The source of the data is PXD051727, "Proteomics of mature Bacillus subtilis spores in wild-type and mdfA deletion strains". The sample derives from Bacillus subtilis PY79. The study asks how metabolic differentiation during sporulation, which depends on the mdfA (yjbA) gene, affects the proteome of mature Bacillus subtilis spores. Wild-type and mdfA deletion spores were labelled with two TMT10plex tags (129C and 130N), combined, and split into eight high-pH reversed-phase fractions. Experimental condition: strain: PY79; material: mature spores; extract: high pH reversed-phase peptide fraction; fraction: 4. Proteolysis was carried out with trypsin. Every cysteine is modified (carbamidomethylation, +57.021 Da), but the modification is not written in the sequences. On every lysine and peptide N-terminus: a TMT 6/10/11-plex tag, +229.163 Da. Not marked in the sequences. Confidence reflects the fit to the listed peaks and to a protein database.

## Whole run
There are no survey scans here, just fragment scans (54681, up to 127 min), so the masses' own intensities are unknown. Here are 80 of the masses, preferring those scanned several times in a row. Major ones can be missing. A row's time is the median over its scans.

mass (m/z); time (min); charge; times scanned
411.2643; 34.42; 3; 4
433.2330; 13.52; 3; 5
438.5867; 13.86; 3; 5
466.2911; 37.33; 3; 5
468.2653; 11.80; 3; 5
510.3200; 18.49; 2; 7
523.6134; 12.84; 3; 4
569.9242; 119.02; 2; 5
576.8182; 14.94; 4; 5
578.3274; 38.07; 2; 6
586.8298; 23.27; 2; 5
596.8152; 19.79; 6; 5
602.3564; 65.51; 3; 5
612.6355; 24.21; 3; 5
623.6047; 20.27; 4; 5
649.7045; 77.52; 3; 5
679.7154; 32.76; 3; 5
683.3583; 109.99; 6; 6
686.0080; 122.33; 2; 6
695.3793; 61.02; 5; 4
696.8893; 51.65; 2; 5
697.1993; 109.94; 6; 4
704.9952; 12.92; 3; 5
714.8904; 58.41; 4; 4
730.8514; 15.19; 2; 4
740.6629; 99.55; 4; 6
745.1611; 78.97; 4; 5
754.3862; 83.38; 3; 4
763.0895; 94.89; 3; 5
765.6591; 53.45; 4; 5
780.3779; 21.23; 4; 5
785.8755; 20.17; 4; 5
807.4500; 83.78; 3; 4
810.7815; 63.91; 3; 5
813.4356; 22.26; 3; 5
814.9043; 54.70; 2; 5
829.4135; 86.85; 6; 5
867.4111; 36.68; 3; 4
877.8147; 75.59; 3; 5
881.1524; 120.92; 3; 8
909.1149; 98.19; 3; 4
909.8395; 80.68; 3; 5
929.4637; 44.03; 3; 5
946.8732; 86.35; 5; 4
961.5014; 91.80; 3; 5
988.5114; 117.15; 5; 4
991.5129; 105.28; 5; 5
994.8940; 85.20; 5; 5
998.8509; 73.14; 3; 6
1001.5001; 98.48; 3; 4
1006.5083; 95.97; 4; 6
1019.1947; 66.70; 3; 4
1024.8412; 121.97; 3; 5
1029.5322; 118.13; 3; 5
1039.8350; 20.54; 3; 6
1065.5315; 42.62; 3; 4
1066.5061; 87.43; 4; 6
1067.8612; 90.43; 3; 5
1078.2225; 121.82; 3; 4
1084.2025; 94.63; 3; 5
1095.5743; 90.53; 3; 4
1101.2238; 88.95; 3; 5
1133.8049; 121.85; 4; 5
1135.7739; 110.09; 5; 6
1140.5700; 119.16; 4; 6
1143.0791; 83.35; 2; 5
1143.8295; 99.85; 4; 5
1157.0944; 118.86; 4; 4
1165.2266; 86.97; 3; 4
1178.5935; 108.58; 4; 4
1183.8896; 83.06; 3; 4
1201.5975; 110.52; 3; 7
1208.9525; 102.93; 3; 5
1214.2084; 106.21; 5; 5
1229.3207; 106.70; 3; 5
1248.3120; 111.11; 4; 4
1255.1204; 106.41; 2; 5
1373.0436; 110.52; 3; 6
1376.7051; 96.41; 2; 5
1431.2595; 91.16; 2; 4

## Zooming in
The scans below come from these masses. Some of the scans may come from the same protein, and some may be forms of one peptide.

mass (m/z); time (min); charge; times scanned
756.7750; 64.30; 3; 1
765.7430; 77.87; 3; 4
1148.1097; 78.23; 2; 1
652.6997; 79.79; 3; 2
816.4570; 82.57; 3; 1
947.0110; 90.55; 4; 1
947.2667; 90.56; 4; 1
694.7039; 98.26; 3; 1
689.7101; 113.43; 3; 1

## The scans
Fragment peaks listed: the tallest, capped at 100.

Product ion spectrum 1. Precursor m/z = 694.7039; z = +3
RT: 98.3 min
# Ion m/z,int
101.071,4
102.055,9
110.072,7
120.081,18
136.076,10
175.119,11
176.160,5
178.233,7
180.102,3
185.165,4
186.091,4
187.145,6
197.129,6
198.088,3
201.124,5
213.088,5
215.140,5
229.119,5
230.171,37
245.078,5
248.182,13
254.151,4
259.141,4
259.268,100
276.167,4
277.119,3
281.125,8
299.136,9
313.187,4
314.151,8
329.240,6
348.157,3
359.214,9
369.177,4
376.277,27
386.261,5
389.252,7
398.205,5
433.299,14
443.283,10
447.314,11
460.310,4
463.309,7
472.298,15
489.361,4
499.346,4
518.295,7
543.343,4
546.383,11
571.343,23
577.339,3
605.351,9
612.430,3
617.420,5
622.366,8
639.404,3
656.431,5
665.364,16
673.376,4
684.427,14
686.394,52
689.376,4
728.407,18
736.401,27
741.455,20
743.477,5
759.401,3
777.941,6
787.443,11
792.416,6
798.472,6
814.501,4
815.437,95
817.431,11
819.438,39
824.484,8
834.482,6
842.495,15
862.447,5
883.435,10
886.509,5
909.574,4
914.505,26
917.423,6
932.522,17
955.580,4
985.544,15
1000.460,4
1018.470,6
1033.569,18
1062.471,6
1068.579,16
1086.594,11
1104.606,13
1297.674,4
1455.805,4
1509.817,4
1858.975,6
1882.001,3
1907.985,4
Explained peaks:
mz,ion
102.055,imm(E)
120.081,imm(F)
175.119,y1+
230.171,cleaved tag
259.141,y2-NH3+
276.167,y2+
348.157,internal AFE
359.214,b1+
389.252,y3+
472.298,b2+
518.295,y4+
665.364,y5+
673.376,precursor-CH4SO+++
686.394,b4+
736.401,y6+
787.443,a5+
815.437,b5+
819.438,y7-CH4SO+
862.447,y15++
883.435,y7+
886.509,a6+
914.505,b6+
932.522,y8-CH4SO+
985.544,b7+
1033.569,y9-CH4SO+
1068.579,b8-H2O+
1086.594,b8+
1104.606,y10-CH4SO+
1907.985,b15+
Best match: ELVDEVATLM(ox)AFEITR
Posterior probability: 0.99
Other contenders: none

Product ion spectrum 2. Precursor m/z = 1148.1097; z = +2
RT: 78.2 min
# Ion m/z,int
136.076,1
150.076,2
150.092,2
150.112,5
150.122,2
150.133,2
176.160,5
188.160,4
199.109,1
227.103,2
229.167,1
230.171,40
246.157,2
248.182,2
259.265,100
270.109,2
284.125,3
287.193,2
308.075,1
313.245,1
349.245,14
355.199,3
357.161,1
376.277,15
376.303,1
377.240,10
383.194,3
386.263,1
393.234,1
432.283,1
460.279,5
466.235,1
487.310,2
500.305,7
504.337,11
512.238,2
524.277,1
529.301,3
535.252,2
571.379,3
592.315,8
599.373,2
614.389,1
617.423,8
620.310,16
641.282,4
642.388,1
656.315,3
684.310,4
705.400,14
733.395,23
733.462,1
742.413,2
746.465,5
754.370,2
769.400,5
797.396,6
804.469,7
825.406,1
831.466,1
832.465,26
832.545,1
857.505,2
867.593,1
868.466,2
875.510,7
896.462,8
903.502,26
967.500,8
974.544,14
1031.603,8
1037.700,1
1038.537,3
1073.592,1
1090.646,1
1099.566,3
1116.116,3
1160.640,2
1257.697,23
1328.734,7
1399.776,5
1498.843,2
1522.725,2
Explained peaks:
mz,ion
230.171,cleaved tag
284.125,internal PEG
349.245,a1+
376.277,y1+
377.240,b1+
383.194,internal PEGV
460.279,b2-CH4SO+
487.310,y2-NH3+
504.337,y2+
512.238,internal PEGVE
524.277,b2+
617.423,y3+
620.310,b3-CH4SO+
641.282,internal PEGVEE
656.315,a3+
684.310,b3+
733.395,b4-CH4SO+
746.465,y4+
769.400,a4+
797.396,b4+
832.465,b5-CH4SO+
857.505,y5-H2O+
868.466,a5+
875.510,y5+
896.462,b5+
903.502,b6-CH4SO+
967.500,b6+
974.544,b7-CH4SO+
1031.603,y7+
1038.537,b7+
1116.116,precursor-CH4SO++
1160.640,y8+
1257.697,y9+
1328.734,y10+
1399.776,y11+
1498.843,y12+
Best match: FM(ox)CLVAAPEGVEELQK
Posterior probability: 0.99
Other contenders: none

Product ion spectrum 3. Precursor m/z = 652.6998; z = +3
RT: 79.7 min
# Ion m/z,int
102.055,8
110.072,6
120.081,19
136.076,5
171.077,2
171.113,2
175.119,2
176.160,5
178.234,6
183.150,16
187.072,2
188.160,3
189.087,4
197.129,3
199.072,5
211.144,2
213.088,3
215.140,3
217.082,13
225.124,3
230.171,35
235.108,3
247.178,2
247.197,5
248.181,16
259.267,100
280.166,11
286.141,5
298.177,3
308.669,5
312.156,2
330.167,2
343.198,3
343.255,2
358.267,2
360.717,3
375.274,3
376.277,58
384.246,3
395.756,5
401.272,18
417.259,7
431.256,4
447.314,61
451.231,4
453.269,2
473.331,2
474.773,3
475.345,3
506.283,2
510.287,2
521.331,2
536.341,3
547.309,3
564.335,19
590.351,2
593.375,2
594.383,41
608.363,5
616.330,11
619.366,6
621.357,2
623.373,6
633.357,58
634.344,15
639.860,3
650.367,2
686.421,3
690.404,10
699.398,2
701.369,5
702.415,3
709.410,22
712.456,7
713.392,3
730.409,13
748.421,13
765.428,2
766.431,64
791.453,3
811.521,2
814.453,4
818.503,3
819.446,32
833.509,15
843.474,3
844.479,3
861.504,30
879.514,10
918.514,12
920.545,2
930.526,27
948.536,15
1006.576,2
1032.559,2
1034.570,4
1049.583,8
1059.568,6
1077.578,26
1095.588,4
Explained peaks: none
Best match: none found

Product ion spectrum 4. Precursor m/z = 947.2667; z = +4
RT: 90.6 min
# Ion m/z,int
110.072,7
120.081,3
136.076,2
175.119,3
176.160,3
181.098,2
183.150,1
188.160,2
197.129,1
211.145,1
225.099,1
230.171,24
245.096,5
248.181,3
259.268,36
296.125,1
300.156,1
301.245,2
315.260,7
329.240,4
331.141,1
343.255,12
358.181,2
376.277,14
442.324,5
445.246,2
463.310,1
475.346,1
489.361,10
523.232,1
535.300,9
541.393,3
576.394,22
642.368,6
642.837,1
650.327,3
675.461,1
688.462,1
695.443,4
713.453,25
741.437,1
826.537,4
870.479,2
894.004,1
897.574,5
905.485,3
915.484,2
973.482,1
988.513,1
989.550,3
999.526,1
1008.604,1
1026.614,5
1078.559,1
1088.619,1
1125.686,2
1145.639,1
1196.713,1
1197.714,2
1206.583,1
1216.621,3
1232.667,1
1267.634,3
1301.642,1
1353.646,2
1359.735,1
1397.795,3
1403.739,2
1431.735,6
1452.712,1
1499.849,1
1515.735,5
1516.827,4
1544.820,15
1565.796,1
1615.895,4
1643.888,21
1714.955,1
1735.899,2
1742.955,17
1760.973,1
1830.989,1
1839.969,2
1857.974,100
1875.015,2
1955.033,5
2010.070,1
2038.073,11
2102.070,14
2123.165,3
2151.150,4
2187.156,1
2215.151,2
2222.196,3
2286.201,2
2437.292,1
Explained peaks:
mz,ion
110.072,imm(H)
120.081,imm(F)
225.099,internal HS
230.171,cleaved tag
245.096,internal PM(ox)
300.156,internal AVE
315.260,a1+
343.255,b1+
358.181,internal PM(ox)L
376.277,y1+
489.361,y2+
576.394,y3+
642.368,b4+
642.837,b9++
695.443,y4-H2O+
713.453,y4+
741.437,b5+
826.537,y5+
870.479,b6+
897.574,y6+
999.526,b7+
1008.604,y7-H2O+
1026.614,y7+
1125.686,y8+
1196.713,y9+
1197.714,y9+ 13C
1267.634,b9-NH3+
1397.795,y12+
1403.739,a10+
1431.735,b10+
1516.827,a11+
1544.820,b11+
1615.895,a12+
1643.888,b12+
1714.955,a13+
1742.955,b13+
1839.969,b14-H2O+
1857.974,b14+
1955.033,b15+
2038.073,b16-CH4SO+
2102.070,b16+
2151.150,b17-CH4SO+
2187.156,a17+
2215.151,b17+
2222.196,y20-H2O+
2286.201,b18+
2437.292,b21-CH4SO+
Best match: LPSDVEEREFIVVDPM(ox)LATGGSAVEAIHSLK as its M+2 isotope
Posterior probability: 0.99
Other contenders: none

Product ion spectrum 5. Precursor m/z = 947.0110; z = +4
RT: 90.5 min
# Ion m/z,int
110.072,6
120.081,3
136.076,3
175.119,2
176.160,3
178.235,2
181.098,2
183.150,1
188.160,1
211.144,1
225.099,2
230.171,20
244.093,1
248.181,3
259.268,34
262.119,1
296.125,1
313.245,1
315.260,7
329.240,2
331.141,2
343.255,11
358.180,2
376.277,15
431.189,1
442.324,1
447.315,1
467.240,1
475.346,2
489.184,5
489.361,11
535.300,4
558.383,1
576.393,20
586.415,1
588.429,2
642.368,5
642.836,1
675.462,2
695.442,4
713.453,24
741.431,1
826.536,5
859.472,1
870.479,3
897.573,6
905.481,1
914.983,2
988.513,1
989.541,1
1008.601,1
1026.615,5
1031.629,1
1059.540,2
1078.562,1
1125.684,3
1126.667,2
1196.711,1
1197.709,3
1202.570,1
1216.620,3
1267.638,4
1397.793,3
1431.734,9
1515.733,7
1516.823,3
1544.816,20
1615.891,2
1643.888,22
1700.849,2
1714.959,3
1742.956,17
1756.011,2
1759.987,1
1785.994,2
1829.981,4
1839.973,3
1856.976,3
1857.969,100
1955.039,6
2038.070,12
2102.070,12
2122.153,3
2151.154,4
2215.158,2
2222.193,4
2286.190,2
Explained peaks:
mz,ion
110.072,imm(H)
120.081,imm(F)
225.099,internal HS
230.171,cleaved tag
315.260,a1+
343.255,b1+
358.180,internal PM(ox)L
376.277,y1+
489.361,y2+
558.383,y3-H2O+
576.393,y3+
642.368,b4+
642.836,b9++
695.442,y4-H2O+
713.453,y4+
741.431,b5+
826.536,y5+
870.479,b6+
897.573,y6+
1008.601,y7-H2O+
1026.615,y7+
1125.684,y8+
1267.638,b9-NH3+
1397.793,y12+
1431.734,b10+
1516.823,a11+
1544.816,b11+
1615.891,a12+
1643.888,b12+
1714.959,a13+
1742.956,b13+
1829.981,a14+
1839.973,b14-H2O+
1857.969,b14+
1955.039,b15+
2038.070,b16-CH4SO+
2102.070,b16+
2151.154,b17-CH4SO+
2215.158,b17+
2222.193,y20-H2O+
2286.190,b18+
Best match: LPSDVEEREFIVVDPM(ox)LATGGSAVEAIHSLK as its M+1 isotope
Posterior probability: 0.99
Other contenders: none

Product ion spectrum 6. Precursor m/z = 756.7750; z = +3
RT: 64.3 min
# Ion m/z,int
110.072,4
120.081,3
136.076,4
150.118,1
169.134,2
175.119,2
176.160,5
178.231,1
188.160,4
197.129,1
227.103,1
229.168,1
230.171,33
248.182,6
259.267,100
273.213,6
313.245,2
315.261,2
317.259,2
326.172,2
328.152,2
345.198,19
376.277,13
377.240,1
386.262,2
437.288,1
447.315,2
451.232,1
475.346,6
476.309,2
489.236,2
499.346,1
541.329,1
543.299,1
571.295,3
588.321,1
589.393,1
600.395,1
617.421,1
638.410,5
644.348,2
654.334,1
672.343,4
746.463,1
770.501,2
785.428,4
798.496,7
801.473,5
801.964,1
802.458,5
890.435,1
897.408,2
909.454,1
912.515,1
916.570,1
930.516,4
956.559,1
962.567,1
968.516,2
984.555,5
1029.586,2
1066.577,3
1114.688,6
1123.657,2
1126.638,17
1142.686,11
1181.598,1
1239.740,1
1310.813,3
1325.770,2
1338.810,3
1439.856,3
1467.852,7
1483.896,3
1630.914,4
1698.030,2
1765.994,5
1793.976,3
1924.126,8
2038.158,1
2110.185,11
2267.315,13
Explained peaks:
mz,ion
136.076,imm(Y)
230.171,cleaved tag
326.172,internal PVE
328.152,internal PET
345.198,b1+
376.277,y1+
475.346,y2+
489.236,internal PVEY
543.299,a3+
571.295,b3+
638.410,y3+
644.348,a4+
654.334,b4-H2O+
672.343,b4+
785.428,b5+
798.496,internal PETLK
801.473,y4+
930.516,y5+
962.567,y12++
1029.586,y6+
1114.688,a6+
1126.638,y7+
1142.686,b6+
1239.740,b7+
1310.813,a8+
1338.810,b8+
1439.856,a9+
1467.852,b9+
1483.896,y8+
1630.914,b10+
1698.030,y10+
1765.994,a11+
1793.976,b11+
1924.126,y12+
Best match: DPETLKPVEYYVK
Posterior probability: 0.99
Other contenders: none

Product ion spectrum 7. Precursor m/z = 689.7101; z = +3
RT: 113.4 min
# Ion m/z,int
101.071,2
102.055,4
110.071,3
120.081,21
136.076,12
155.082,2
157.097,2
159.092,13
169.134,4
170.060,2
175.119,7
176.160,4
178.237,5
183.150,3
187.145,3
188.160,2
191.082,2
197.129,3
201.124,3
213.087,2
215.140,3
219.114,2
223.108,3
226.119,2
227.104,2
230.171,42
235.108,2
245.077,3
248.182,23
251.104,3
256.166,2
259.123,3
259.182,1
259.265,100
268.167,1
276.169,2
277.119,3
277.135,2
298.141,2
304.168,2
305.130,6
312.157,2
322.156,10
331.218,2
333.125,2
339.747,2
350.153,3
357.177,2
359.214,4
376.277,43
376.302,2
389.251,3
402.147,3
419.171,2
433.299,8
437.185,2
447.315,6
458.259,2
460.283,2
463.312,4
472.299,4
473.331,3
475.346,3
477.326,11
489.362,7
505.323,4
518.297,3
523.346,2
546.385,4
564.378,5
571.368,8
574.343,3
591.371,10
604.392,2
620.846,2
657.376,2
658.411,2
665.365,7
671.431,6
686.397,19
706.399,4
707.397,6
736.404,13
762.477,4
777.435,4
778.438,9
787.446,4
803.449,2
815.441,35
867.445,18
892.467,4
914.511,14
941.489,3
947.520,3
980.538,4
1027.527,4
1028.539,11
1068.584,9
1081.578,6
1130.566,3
Explained peaks:
mz,ion
102.055,imm(E)
120.081,imm(F)
175.119,y1+
230.171,cleaved tag
276.169,y2+
331.218,a1+
350.153,internal MAF
359.214,b1+
389.251,y3+
472.299,b2+
518.297,y4+
571.368,b3+
665.365,y5+
686.397,b4+
736.404,y6+
787.446,a5+
815.441,b5+
867.445,y7+
914.511,b6+
980.538,y8+
1068.584,b8-H2O+
1081.578,y9+
Best match: ELVDEVATLMAFEITR as its M+1 isotope
Posterior probability: 0.99
Other contenders: none

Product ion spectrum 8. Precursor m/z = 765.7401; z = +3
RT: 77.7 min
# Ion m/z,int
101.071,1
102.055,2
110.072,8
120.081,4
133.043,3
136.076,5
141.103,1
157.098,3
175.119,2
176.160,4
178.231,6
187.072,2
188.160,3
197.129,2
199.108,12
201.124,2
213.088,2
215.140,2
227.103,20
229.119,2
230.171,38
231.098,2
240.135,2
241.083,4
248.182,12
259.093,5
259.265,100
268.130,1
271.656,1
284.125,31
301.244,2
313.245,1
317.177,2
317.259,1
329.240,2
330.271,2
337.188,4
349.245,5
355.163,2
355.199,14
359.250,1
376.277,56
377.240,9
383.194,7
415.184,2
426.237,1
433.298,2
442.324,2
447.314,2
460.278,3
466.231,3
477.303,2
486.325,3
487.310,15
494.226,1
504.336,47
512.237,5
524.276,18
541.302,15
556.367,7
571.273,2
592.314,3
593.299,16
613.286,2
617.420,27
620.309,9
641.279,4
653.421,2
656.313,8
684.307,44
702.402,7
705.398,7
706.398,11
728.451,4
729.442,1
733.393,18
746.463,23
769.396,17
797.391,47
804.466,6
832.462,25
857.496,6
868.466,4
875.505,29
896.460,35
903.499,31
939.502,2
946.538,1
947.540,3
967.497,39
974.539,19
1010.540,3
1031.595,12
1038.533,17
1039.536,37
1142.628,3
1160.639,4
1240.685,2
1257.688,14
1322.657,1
Same neutral mass as scan 2, at another charge. Recurring here: that scan's y1+, y2+, y3+, y4+, y5+, y7+, y8+ and y9+.
Explained peaks:
mz,ion
101.071,imm(Q)
102.055,imm(E)
120.081,imm(F)
133.043,imm(C(cam))
157.098,internal GV
187.072,internal EG
199.108,internal PE-CO
201.124,internal VE-CO
227.103,internal PE
229.119,internal VE
230.171,cleaved tag
231.098,internal EE-CO
240.135,internal AAP
241.083,internal EE-H2O
259.093,internal EE
284.125,internal PEG
349.245,a1+
355.163,internal APEG
359.250,y1-NH3+
376.277,y1+
377.240,b1+
383.194,internal PEGV
415.184,internal EGVE
460.278,b2-CH4SO+
486.325,y2-H2O+
487.310,y2-NH3+
504.336,y2+
512.237,internal PEGVE
524.276,b2+
617.420,y3+
620.309,b3-CH4SO+
641.279,internal PEGVEE
656.313,a3+
684.307,b3+
728.451,y4-H2O+
729.442,y4-NH3+
733.393,b4-CH4SO+
746.463,y4+
769.396,a4+
797.391,b4+
832.462,b5-CH4SO+
857.496,y5-H2O+
868.466,a5+
875.505,y5+
896.460,b5+
903.499,b6-CH4SO+
939.502,a6+
967.497,b6+
974.539,b7-CH4SO+
1010.540,a7+
1031.595,y7+
1038.533,b7+
1142.628,y8-H2O+
1160.639,y8+
1257.688,y9+
Best match: FM(ox)CLVAAPEGVEELQK
Posterior probability: 0.99
Other contenders: none

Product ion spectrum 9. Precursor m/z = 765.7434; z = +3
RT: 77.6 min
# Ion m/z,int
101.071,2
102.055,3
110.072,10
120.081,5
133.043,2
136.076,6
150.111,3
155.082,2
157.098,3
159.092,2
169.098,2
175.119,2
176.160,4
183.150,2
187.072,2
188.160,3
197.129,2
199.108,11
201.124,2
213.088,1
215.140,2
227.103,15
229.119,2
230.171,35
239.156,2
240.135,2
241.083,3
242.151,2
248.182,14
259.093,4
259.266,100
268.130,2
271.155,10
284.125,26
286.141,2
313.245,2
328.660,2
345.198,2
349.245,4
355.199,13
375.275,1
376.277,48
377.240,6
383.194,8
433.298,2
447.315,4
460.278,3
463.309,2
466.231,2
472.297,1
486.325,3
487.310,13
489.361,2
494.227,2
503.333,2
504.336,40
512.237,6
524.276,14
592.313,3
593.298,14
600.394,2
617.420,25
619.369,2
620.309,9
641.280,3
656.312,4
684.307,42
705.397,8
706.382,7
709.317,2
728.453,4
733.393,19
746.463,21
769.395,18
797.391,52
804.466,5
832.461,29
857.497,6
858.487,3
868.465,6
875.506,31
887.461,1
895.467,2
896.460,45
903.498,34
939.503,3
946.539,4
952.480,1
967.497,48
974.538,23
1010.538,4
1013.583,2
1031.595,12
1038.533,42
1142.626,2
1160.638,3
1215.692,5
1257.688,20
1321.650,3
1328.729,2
The same neutral mass as scan 2, in a different charge state. Shared peaks include that scan's y2+, y3+, y4+, y5+, y7+, y8+, y9+ and y10+.
Explained peaks:
mz,ion
101.071,imm(Q)
102.055,imm(E)
120.081,imm(F)
133.043,imm(C(cam))
157.098,internal GV
169.098,internal AP
187.072,internal EG
199.108,internal PE-CO
201.124,internal VE-CO
227.103,internal PE
229.119,internal VE
230.171,cleaved tag
240.135,internal AAP
241.083,internal EE-H2O
242.151,internal LQ
259.093,internal EE
268.130,internal EGV-H2O
284.125,internal PEG
286.141,internal EGV
349.245,a1+
376.277,y1+
377.240,b1+
383.194,internal PEGV
460.278,b2-CH4SO+
486.325,y2-H2O+
487.310,y2-NH3+
504.336,y2+
512.237,internal PEGVE
524.276,b2+
600.394,y3-NH3+
617.420,y3+
620.309,b3-CH4SO+
641.280,internal PEGVEE
656.312,a3+
684.307,b3+
728.453,y4-H2O+
733.393,b4-CH4SO+
746.463,y4+
769.395,a4+
797.391,b4+
832.461,b5-CH4SO+
857.497,y5-H2O+
858.487,y5-NH3+
868.465,a5+
875.506,y5+
896.460,b5+
903.498,b6-CH4SO+
939.503,a6+
967.497,b6+
974.538,b7-CH4SO+
1010.538,a7+
1013.583,y7-H2O+
1031.595,y7+
1038.533,b7+
1142.626,y8-H2O+
1160.638,y8+
1257.688,y9+
1321.650,b10+
1328.729,y10+
Best match: FM(ox)CLVAAPEGVEELQK
Posterior probability: 0.99
Other contenders: none

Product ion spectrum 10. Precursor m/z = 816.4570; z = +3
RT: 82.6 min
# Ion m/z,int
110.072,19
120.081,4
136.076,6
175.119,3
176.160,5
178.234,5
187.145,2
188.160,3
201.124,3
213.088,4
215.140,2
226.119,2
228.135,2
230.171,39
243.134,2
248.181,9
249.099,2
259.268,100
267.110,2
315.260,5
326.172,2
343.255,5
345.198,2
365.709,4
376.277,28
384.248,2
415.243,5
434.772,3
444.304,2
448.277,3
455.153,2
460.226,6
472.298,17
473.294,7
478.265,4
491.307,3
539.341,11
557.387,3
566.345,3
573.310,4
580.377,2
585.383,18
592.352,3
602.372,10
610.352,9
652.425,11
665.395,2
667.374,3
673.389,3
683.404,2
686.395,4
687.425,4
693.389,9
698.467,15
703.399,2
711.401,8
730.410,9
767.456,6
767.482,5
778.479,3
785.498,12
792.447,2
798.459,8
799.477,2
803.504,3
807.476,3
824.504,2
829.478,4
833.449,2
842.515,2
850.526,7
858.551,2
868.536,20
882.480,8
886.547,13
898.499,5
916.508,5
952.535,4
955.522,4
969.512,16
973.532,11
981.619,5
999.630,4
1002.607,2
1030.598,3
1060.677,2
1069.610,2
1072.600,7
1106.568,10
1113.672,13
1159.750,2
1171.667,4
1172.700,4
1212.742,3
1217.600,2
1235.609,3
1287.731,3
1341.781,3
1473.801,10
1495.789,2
Explained peaks:
mz,ion
110.072,imm(H)
136.076,imm(Y)
230.171,cleaved tag
315.260,a1+
343.255,b1+
376.277,y1+
444.304,a2+
455.153,internal HSDD
472.298,b2+
539.341,y2+
557.387,a3+
585.383,b3+
652.425,y3+
698.467,b4+
767.456,y4+
767.482,b5-H2O+
785.498,b5+
858.551,a6+
868.536,b6-H2O+
882.480,y5+
886.547,b6+
969.512,y6+
981.619,b7-H2O+
999.630,b7+
1106.568,y7+
1113.672,b8+
1212.742,b9+
1217.600,y8-H2O+
1235.609,y8+
1341.781,b10+
Best match: IEILSTINVEHSDDLYK
Posterior probability: 0.90
Other contenders: none

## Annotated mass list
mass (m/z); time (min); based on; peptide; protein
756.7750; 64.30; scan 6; DPETLKPVEYYVK; upp
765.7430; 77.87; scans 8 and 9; FM(ox)CLVAAPEGVEELQK; upp
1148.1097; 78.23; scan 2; FM(ox)CLVAAPEGVEELQK; upp
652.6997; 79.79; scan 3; unknown; -
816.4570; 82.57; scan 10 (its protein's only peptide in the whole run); IEILSTINVEHSDDLYK; ypmA (rests on one peptide)
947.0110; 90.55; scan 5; LPSDVEEREFIVVDPM(ox)LATGGSAVEAIHSLK as its M+1 isotope; upp
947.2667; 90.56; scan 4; LPSDVEEREFIVVDPM(ox)LATGGSAVEAIHSLK as its M+2 isotope; upp
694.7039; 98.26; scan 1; ELVDEVATLM(ox)AFEITR; upp
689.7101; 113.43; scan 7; ELVDEVATLMAFEITR as its M+1 isotope; upp

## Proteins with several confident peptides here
- Scans 1, 2, 4, 5, 6, 7, 8 and 9: 4 peptides of Uracil phosphoribosyltransferase (upp, P39149). These scans cover residues 31-46, 105-148 and 157-172 of its 209 residues.